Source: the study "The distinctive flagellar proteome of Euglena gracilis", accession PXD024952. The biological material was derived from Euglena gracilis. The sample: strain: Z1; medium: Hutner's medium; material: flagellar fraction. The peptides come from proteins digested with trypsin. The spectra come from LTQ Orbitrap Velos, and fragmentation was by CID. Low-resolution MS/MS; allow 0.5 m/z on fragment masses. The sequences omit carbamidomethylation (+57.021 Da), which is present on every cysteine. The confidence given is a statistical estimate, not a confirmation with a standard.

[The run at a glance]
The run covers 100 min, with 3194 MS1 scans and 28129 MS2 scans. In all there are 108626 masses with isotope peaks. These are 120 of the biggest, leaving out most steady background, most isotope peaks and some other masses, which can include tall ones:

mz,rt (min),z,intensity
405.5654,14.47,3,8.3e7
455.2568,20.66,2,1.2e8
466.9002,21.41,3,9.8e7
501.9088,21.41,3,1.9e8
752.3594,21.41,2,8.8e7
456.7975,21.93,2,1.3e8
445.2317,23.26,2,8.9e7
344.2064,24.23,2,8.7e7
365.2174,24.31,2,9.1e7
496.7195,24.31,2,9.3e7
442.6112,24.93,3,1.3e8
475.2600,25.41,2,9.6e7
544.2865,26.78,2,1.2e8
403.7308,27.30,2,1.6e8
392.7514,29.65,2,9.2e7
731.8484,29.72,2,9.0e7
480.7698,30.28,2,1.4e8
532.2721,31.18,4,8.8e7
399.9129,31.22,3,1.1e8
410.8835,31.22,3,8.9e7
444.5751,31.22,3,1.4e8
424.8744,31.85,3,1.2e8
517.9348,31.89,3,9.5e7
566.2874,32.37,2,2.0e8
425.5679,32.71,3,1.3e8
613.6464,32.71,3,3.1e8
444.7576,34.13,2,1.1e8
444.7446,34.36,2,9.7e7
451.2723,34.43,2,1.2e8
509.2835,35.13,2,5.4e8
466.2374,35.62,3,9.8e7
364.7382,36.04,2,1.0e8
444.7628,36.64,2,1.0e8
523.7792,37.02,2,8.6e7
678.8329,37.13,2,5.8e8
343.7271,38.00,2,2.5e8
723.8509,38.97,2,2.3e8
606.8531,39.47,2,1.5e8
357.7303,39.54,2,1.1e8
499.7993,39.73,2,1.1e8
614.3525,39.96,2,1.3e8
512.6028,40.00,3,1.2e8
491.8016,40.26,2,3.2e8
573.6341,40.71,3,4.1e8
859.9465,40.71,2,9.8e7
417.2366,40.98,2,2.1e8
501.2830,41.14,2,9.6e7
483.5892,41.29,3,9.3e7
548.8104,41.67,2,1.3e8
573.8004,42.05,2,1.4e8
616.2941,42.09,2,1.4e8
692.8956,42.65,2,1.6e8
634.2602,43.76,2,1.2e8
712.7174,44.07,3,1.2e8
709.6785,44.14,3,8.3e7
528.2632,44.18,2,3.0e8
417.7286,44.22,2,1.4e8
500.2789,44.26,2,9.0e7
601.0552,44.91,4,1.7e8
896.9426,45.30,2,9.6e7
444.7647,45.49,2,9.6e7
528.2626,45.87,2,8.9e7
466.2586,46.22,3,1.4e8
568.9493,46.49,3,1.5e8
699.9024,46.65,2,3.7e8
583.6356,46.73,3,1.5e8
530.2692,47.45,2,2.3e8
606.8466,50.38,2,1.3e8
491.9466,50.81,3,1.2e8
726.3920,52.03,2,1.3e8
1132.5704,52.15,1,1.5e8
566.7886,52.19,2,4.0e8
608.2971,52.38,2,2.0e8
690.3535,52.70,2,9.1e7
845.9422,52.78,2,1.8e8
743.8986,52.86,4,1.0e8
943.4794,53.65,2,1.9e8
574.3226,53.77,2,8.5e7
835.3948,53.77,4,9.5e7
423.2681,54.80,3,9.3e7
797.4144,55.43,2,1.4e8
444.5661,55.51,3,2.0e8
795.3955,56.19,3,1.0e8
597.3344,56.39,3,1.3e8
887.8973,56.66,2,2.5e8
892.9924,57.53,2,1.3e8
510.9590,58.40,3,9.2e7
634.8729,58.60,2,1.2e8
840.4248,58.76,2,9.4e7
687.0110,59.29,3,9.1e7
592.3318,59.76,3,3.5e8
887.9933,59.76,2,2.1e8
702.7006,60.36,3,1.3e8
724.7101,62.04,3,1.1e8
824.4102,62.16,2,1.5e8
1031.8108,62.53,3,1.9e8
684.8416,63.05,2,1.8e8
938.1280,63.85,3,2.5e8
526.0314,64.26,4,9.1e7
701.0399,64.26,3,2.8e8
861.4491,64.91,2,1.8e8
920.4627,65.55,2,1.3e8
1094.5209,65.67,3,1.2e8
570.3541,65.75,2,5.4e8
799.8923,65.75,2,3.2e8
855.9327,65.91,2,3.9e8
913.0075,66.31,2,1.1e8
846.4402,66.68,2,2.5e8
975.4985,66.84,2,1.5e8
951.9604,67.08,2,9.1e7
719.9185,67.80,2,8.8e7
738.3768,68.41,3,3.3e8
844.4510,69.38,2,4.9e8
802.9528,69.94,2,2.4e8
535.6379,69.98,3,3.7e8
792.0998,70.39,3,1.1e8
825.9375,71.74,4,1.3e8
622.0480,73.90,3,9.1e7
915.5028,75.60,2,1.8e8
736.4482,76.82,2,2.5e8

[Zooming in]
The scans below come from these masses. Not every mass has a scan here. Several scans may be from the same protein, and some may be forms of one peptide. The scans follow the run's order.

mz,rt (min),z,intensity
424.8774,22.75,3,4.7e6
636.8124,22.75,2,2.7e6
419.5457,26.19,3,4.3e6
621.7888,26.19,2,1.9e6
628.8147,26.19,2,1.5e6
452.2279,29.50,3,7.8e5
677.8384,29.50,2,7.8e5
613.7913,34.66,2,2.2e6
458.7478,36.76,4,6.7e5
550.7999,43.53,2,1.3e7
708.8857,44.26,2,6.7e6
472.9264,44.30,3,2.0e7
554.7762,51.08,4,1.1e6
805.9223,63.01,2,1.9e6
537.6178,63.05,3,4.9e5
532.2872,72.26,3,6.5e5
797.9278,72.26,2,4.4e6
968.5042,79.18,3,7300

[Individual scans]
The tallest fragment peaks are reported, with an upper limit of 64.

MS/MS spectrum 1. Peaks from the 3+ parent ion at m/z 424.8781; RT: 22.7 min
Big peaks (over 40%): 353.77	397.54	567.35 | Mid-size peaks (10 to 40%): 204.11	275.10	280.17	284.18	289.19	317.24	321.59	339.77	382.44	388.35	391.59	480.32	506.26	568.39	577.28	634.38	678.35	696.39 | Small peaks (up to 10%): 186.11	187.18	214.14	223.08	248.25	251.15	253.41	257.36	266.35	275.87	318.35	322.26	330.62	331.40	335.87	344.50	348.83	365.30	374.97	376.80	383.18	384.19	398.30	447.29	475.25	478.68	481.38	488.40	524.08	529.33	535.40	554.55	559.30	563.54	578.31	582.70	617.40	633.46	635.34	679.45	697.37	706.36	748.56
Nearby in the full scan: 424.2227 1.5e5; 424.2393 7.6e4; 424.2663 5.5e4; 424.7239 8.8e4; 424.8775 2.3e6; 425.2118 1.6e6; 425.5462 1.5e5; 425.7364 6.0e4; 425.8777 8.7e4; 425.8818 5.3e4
Ranked matches:
- M[Oxidation]KETAESYLGK	99%
Protein: Heat shock protein 70 (Q6WGI4, Euglena gracilis)
Annotation:
ion	m/z
y2-H2O	186.11
y2	204.11
a2	248.25
b5-H2O++	280.17
y5++	284.18
b5++	289.19
y3	317.24
y6-H2O++	339.77
y6++	348.83
b6++	353.77
b7-H2O++	388.35
b7++	397.54
b8++	478.68
y4	480.32
y4 isotope	481.38
b4	506.26
b9++	535.40
b5-H2O	559.30
y5	567.35
y5 isotope	568.39
b5	577.28
b5 isotope	578.31
y6-H2O or a6	678.35
y6	696.39
y6 isotope	697.37
b6	706.36

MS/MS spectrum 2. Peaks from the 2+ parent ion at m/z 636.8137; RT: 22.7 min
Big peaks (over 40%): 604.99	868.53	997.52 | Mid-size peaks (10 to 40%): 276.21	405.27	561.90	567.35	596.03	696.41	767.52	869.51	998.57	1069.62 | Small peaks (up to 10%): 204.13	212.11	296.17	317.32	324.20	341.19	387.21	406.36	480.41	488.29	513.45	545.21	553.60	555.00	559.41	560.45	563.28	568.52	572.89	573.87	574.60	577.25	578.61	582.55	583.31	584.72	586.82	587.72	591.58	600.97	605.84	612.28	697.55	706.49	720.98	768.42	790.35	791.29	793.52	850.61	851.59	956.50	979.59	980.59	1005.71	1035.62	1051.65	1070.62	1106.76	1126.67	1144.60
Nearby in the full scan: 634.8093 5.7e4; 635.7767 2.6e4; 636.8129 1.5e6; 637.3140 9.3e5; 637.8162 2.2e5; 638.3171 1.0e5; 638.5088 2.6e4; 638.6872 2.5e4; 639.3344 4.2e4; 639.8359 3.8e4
The same neutral mass as scan 1, at another charge and at about the same time. Recurring here: scan 1's b5, b6, y2, y3, y4, y5 and y6.
Ranked matches:
- M[Oxidation]KETAESYLGK	99%
Protein: Heat shock protein 70 (Q6WGI4, Euglena gracilis)
Annotation:
ion	m/z
y2	204.13
b2	276.21
y3	317.32
b3-H2O	387.21
b3	405.27
b3 isotope	406.36
y4	480.41
b4-H2O	488.29
b5-H2O	559.41
y10++	563.28
y5	567.35
y5 isotope	568.52
b5	577.25
y6	696.41
y6 isotope	697.55
b6	706.49
y7	767.52
y7 isotope	768.42
b7	793.52
y8-H2O	850.61
y8-NH3	851.59
y8	868.53
y8 isotope	869.51
b8	956.50
y9-H2O	979.59
y9	997.52
y9 isotope	998.57
b9-H2O	1051.65
b9	1069.62
b9 isotope	1070.62
b10	1126.67

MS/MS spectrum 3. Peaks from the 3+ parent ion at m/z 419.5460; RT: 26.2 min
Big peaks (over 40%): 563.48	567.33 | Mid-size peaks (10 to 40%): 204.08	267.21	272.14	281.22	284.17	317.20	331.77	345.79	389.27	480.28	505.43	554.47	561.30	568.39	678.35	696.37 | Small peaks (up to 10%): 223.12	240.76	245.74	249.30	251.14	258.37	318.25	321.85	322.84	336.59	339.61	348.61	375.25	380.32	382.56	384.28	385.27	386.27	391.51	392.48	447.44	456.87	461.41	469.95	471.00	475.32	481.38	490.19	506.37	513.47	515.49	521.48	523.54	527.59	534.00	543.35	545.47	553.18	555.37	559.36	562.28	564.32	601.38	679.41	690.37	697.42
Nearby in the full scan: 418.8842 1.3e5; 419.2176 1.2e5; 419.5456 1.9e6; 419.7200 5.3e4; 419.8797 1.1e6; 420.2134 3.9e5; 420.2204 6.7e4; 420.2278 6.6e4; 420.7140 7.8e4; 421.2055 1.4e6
Compared with scan 1, the neutral mass is about 16.00 Da lighter. The peaks in common include scan 1's y2, y3, y4, y5, y5++ and y6. Moved by the same mass, divided by the ion's charge: scan 1's b5 to 561.30, b5++ to 281.22, b6 to 690.37, b6++ to 345.79.
Ranked matches:
- MKETAESYLGK	99%
Protein: Heat shock protein 70 (Q6WGI4, Euglena gracilis)
Annotation:
ion	m/z
y2	204.08
b5-H2O++	272.14
b5++	281.22
y5++	284.17
y3	317.20
b6++	345.79
b7-H2O++	380.32
b3 or b7++	389.27
y4	480.28
y10-H2O++	554.47
b5	561.30
b5 isotope	562.28
y10++	563.48
y5	567.33
y5 isotope	568.39
y6-H2O	678.35
y6-H2O isotope	679.41
b6	690.37
y6	696.37
y6 isotope	697.42

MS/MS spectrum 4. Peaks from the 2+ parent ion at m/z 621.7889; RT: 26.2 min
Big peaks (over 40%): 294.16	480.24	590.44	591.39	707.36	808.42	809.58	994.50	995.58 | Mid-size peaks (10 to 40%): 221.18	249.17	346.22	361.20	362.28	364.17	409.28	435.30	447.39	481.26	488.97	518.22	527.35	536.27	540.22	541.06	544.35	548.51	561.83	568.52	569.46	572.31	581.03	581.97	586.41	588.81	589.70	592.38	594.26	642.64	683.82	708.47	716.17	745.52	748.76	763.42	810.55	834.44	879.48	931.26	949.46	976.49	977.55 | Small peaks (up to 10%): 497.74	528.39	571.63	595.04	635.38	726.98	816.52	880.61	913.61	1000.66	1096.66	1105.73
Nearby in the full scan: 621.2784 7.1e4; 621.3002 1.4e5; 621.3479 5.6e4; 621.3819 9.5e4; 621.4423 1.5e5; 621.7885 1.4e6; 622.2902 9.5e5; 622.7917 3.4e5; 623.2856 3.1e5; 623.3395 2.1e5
Ranked matches:
- FTDATVQADM[Oxidation]K	99%
Protein: Heat shock protein 70 (Q6WGI4, Euglena gracilis)
Annotation:
ion	m/z
a2	221.18
b2	249.17
y2	294.16
b3-H2O	346.22
b3	364.17
y3	409.28
b4	435.30
y4	480.24
y4 isotope	481.26
y9++	497.74
b5-H2O	518.22
b5	536.27
y10++	548.51
b6	635.38
y6	707.36
y6 isotope	708.47
b7	763.42
y7	808.42
y7 isotope	809.58
b8-H2O	816.52
b8	834.44
y8	879.48
y8 isotope	880.61
b9	949.46
y9-H2O	976.49
y9	994.50
y9 isotope	995.58

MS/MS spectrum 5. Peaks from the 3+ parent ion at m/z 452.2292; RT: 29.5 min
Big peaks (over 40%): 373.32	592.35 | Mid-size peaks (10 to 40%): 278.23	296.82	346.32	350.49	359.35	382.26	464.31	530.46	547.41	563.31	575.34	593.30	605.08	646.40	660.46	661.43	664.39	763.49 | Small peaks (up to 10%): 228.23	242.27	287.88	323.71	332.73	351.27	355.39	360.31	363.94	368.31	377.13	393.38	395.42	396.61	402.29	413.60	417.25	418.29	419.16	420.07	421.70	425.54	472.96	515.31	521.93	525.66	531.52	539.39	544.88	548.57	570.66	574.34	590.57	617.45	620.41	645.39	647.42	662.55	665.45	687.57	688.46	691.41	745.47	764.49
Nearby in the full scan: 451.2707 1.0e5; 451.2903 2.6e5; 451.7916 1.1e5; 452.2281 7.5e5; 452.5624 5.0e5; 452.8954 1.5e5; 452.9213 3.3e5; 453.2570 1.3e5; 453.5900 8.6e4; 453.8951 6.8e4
Ranked matches:
- KFTDATVQADMK	99%
Protein: Heat shock protein 70 (Q6WGI4, Euglena gracilis)
Annotation:
ion	m/z
y2	278.23
y5++	296.82
b6++	332.73
y6++	346.32
b3-H2O	359.35
b7-H2O++	373.32
b7++	382.26
y4	464.31
b10-H2O++	530.46
b10++	539.39
b5	563.31
y5-H2O	574.34
y5-NH3	575.34
y5	592.35
y5 isotope	593.30
b11++ or y11-H2O++	605.08
b6-H2O	646.40
b6-H2O isotope	647.42
b6	664.39
b6 isotope	665.45
y6	691.41
b7-H2O	745.47
b7	763.49
b7 isotope	764.49

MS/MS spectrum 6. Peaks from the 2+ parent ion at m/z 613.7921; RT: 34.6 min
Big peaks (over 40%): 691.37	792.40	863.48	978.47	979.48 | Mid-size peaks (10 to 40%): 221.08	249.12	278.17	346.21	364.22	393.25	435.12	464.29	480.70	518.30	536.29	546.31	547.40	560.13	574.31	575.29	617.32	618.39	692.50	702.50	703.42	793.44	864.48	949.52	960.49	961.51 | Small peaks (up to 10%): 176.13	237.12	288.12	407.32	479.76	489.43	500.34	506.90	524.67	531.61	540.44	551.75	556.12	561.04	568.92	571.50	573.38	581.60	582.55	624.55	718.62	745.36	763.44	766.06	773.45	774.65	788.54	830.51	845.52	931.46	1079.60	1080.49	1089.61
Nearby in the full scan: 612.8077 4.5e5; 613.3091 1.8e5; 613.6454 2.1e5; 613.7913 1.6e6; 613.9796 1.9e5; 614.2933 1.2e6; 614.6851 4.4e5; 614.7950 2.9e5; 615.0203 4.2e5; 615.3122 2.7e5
Against scan 4, this peptide measures about 15.99 Da lighter. Shared peaks include scan 4's b2, b3, b4, b5, b7 and b9. Shifted by that mass: scan 4's y2 to 278.17, y3 to 393.25, y4 to 464.29, y6 to 691.37, y7 to 792.40.
Ranked matches:
- FTDATVQADMK	99%
Protein: Heat shock protein 70 (Q6WGI4, Euglena gracilis)
Annotation:
ion	m/z
a2	221.08
b2	249.12
y2	278.17
b3-H2O	346.21
b3	364.22
y3	393.25
a4	407.32
b4	435.12
y4	464.29
b5-H2O	518.30
b5	536.29
y10++	540.44
y5-H2O	574.31
y5-NH3	575.29
b6-H2O	617.32
y6	691.37
y6 isotope	692.50
b7-H2O	745.36
b7	763.44
y7	792.40
y7 isotope	793.44
y8-H2O	845.52
y8	863.48
y8 isotope	864.48
b9-H2O	931.46
b9	949.52
y9-H2O	960.49
y9	978.47
y9 isotope	979.48
y10	1079.60

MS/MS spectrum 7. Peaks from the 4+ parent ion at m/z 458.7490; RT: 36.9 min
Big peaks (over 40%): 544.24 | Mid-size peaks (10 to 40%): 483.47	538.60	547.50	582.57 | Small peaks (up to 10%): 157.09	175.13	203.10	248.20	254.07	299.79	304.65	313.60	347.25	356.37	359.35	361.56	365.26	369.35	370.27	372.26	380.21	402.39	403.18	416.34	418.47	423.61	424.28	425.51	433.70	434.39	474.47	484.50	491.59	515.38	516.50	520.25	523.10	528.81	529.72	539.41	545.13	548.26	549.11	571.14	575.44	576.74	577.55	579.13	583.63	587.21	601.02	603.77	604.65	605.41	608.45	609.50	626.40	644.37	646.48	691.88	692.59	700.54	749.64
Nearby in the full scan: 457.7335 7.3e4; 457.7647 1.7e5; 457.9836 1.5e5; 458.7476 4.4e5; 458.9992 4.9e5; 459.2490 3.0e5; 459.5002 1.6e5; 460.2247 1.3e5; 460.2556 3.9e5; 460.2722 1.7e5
Ranked matches:
- SDGRPIIQVEFRGETK	99%
Protein: Heat shock protein 70 (Q6WGI4, Euglena gracilis)
Annotation:
ion	m/z
b2	203.10
y2	248.20
y8++	483.47
y14+++	544.24
y9++	547.50
y15+++	582.57
b6	626.40

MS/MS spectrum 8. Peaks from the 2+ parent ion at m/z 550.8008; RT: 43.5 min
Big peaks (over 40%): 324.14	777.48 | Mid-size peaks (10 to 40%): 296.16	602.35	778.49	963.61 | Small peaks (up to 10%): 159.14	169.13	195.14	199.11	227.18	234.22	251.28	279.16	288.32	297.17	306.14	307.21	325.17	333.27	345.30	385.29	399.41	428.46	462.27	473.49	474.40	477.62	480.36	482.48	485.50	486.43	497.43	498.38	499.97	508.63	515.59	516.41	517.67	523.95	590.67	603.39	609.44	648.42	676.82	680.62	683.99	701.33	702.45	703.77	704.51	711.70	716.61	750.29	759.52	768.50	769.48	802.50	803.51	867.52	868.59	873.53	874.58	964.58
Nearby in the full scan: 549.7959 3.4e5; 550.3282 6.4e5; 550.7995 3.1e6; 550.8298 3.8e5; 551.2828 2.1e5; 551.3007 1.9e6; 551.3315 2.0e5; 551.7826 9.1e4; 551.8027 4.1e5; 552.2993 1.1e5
Ranked matches:
- HWPFTVVSK	99%
Protein: Heat shock protein 70 (Q6WGI4, Euglena gracilis)
Annotation:
ion	m/z
W immonium	159.14
a2	296.16
b2-H2O	306.14
b2	324.14
y8++	482.48
y6	680.62
b6	768.50
b6 isotope	769.48
y7	777.48
y7 isotope	778.49
b7	867.52
b7 isotope	868.59
y8	963.61
y8 isotope	964.58

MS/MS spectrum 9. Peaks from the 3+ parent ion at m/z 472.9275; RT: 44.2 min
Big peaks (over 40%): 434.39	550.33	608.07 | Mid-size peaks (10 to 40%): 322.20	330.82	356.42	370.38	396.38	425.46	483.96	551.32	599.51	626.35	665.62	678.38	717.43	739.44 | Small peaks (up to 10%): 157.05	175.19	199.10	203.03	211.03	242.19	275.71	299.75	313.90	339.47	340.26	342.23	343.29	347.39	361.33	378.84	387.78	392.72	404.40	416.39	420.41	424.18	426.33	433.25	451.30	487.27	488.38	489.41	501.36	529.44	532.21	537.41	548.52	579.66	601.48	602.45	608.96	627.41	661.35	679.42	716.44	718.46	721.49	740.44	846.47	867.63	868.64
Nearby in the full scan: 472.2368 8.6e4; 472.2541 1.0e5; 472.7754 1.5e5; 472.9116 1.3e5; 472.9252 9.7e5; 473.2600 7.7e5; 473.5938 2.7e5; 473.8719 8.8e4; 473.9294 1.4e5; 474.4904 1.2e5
Ranked matches:
- SDGRPIIQVEFR	99%
Protein: Heat shock protein 70 (Q6WGI4, Euglena gracilis)
Annotation:
ion	m/z
b2	203.03
y2	322.20
b7++	370.38
y6++	396.38
b8-H2O++	425.46
y3-H2O	433.25
b8++	434.39
y3	451.30
b9++	483.96
y8++	501.36
y4	550.33
y4 isotope	551.32
y10++	608.07
b6	626.35
b6 isotope	627.41
y5-NH3	661.35
y11++	665.62
y5	678.38
y5 isotope	679.42
b7	739.44
b7 isotope	740.44
b8	867.63
b8 isotope	868.64

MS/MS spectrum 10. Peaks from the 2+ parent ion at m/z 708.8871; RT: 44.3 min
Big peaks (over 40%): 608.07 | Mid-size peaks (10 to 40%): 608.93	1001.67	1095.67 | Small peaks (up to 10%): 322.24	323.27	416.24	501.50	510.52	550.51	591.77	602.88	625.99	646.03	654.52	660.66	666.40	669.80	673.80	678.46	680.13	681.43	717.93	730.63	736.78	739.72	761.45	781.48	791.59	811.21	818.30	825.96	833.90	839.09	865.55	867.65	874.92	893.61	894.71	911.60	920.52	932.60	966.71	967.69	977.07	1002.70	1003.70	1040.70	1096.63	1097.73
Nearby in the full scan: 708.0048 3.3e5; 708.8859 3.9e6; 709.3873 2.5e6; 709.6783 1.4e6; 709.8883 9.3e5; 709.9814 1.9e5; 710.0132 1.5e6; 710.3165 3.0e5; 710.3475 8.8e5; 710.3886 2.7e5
The same neutral mass as scan 9, in a different charge state and at about the same time. Shared peaks include that scan's y2, y5 and y10++.
Ranked matches:
- SDGRPIIQVEFR	99%
Protein: Heat shock protein 70 (Q6WGI4, Euglena gracilis)
Annotation:
ion	m/z
y2	322.24
b4	416.24
y10++	608.07
y5	678.46
y8	1001.67
y8 isotope	1002.70
b10	1095.67
b10 isotope	1096.63

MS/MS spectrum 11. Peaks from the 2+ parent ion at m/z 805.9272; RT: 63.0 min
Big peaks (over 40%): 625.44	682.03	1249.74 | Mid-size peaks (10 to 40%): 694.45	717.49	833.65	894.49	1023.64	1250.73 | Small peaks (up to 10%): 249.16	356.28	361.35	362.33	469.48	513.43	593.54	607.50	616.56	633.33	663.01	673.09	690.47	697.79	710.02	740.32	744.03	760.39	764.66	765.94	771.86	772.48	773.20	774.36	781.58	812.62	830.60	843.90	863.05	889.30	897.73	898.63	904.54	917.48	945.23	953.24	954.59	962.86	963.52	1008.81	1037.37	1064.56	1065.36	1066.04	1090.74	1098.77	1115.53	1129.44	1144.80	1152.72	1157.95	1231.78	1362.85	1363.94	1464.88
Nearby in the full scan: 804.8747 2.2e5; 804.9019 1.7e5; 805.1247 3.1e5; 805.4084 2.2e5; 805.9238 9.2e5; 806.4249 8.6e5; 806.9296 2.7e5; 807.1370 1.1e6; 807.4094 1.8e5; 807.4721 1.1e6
Ranked matches:
- TFLPEEISSM[Oxidation]VLTK	99%
Protein: Heat shock protein 70 (Q6WGI4, Euglena gracilis)
Annotation:
ion	m/z
b2	249.16
y3	361.35
b3	362.33
y5	607.50
y11++	625.44
y12++	682.03
y6	694.45
b6	717.49
y7	781.58
b7-H2O	812.62
b7	830.60
y8	894.49
b8	917.48
y9	1023.64
y10	1152.72
y11-H2O	1231.78
y11	1249.74
b11	1250.73
y12	1362.85
b12	1363.94
b13	1464.88

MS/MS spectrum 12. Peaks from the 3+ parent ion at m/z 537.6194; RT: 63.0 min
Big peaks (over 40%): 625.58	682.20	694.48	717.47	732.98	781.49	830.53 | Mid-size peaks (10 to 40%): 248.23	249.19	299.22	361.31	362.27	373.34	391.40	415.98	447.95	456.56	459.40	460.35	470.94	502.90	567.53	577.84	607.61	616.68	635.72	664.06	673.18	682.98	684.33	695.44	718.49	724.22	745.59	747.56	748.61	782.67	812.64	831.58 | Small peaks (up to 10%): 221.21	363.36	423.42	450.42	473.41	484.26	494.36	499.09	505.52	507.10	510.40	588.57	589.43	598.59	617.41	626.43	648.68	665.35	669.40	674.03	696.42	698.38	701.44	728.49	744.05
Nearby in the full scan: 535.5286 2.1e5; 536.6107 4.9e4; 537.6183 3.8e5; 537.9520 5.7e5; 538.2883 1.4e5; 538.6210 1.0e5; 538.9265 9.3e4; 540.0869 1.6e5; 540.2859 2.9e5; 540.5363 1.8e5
Same neutral mass as scan 11, in a different charge state and at about the same time. The peaks in common include that scan's b6, b7, y3, y5, y6, y7, y11++ and y12++.
Ranked matches:
- TFLPEEISSM[Oxidation]VLTK	99%
Protein: Heat shock protein 70 (Q6WGI4, Euglena gracilis)
Annotation:
ion	m/z
a2	221.21
y2	248.23
b2	249.19
y3	361.31
b3	362.27
y7++	391.40
b7++	415.98
y8++	447.95
b4 or b8++	459.40
b9++	502.90
y5	607.61
y11++	625.58
y12++	682.20
y6	694.48
y6 isotope	695.44
b6	717.47
b6 isotope	718.49
b13++	732.98
y7	781.49
y7 isotope	782.67
b7	830.53
b7 isotope	831.58

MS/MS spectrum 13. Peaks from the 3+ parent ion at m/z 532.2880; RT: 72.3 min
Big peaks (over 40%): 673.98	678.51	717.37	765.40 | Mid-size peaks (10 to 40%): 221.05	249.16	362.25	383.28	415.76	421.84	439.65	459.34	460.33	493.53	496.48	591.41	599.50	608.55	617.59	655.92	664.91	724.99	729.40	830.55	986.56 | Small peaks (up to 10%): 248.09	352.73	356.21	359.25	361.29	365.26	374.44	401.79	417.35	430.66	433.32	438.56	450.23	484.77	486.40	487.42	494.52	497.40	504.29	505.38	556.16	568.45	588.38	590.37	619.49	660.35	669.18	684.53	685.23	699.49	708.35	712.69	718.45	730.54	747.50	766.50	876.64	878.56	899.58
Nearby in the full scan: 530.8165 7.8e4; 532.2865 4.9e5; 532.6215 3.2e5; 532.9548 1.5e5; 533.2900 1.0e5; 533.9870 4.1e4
Relative to scan 12, the neutral mass is about 15.99 Da lighter. Shared peaks include scan 12's b2, b3, b6, b7, b7++ and y3. Moved by the same mass, divided by the ion's charge: that scan's b13++ to 724.99, y5 to 591.41, y6 to 678.51, y7 to 765.40, y7++ to 383.28.
Ranked matches:
- TFLPEEISSMVLTK	99%
Protein: Heat shock protein 70 (Q6WGI4, Euglena gracilis)
Annotation:
ion	m/z
b2	249.16
y3	361.29
b3	362.25
y7++	383.28
b7++	415.76
y8++	439.65
b8-H2O++	450.23
b4 or b8++	459.34
y4	460.33
y9++	504.29
b10++	568.45
b5	588.38
y5	591.41
y11-H2O++	608.55
y11++	617.59
y12-H2O++	664.91
y12++	673.98
y6	678.51
b6	717.37
b6 isotope	718.45
b13++	724.99
y7	765.40
y7 isotope	766.50
b7	830.55
y8	878.56
b9-H2O	986.56

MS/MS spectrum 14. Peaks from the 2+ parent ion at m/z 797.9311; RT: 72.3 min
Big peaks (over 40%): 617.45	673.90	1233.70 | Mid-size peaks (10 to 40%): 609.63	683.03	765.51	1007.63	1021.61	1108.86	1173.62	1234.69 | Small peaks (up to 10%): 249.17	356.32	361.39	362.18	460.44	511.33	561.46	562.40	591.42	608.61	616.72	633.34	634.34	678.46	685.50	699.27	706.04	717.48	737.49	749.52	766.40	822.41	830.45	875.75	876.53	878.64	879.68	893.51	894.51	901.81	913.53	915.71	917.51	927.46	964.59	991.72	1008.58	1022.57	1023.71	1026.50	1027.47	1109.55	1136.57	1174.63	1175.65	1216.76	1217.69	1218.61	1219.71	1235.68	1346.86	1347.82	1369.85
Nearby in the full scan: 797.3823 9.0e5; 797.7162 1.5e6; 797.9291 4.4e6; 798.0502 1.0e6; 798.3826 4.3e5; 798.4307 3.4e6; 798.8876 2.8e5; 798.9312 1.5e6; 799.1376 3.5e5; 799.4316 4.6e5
Same neutral mass as scan 13, in a different charge state and at about the same time. Recurring here: scan 13's y3, y4, y5, y6, y7, y8, y11++ and y12++.
Ranked matches:
- TFLPEEISSMVLTK	99%
Protein: Heat shock protein 70 (Q6WGI4, Euglena gracilis)
Annotation:
ion	m/z
b2	249.17
y3	361.39
b3	362.18
y4	460.44
y5	591.42
y11++	617.45
y12++	673.90
y6	678.46
b6	717.48
y7	765.51
y7 isotope	766.40
b7	830.45
y8	878.64
b8	917.51
y9	1007.63
y9 isotope	1008.58
y10	1136.57
b11-NH3	1217.69
b11-NH3 isotope	1218.61
y11	1233.70
y12	1346.86

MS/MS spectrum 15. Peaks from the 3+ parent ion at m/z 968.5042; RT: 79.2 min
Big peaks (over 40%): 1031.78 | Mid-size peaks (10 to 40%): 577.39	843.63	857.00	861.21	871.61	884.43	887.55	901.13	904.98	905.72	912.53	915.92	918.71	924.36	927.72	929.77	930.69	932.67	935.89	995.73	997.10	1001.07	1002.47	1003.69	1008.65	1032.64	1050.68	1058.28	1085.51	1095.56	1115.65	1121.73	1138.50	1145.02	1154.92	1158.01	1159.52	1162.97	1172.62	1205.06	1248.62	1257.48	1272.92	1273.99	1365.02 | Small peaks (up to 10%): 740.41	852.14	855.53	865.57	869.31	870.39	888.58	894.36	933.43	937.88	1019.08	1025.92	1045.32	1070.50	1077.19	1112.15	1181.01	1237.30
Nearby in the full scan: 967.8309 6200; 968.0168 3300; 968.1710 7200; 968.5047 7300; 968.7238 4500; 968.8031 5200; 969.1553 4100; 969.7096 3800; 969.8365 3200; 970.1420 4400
Ranked matches:
- ALSSAAQTTVEIDSLIEGIDFYTSITR via the M+2 peak	90%
Protein: Heat shock protein 70 (Q6WGI4, Euglena gracilis)
Annotation:
ion	m/z
y5	577.39
y6	740.41
y15++ or b17++	865.57
y7	887.55
b10-H2O	912.53
y8	1002.47
y9	1115.65
y10 or b12	1172.62

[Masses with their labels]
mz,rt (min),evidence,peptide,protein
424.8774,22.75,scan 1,M[Oxidation]KETAESYLGK,Heat shock protein 70 (Q6WGI4)
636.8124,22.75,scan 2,M[Oxidation]KETAESYLGK,Heat shock protein 70 (Q6WGI4)
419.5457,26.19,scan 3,MKETAESYLGK,Heat shock protein 70 (Q6WGI4)
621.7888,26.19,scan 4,FTDATVQADM[Oxidation]K,Heat shock protein 70 (Q6WGI4)
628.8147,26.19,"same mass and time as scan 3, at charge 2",MKETAESYLGK,Heat shock protein 70 (Q6WGI4)
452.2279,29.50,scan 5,KFTDATVQADMK,Heat shock protein 70 (Q6WGI4)
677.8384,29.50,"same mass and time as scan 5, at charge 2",KFTDATVQADMK,Heat shock protein 70 (Q6WGI4)
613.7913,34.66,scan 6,FTDATVQADMK,Heat shock protein 70 (Q6WGI4)
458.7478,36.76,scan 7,SDGRPIIQVEFRGETK,Heat shock protein 70 (Q6WGI4)
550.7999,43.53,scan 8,HWPFTVVSK,Heat shock protein 70 (Q6WGI4)
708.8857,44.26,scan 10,SDGRPIIQVEFR,Heat shock protein 70 (Q6WGI4)
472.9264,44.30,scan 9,SDGRPIIQVEFR,Heat shock protein 70 (Q6WGI4)
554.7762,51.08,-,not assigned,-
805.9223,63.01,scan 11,TFLPEEISSM[Oxidation]VLTK,Heat shock protein 70 (Q6WGI4)
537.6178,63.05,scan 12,TFLPEEISSM[Oxidation]VLTK,Heat shock protein 70 (Q6WGI4)
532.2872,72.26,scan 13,TFLPEEISSMVLTK,Heat shock protein 70 (Q6WGI4)
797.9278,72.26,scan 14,TFLPEEISSMVLTK,Heat shock protein 70 (Q6WGI4)
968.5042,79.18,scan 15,ALSSAAQTTVEIDSLIEGIDFYTSITR via the M+2 peak,Heat shock protein 70 (Q6WGI4)

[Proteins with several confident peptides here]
- Scans 1, 2, 3, 4, 5, 6, 7, 8, 9, 10, 11, 12, 13, 14 and 15: 8 peptides of Heat shock protein 70 (Q6WGI4, Euglena gracilis). These scans cover residues 58-119 and 256-282 of its 463 residues.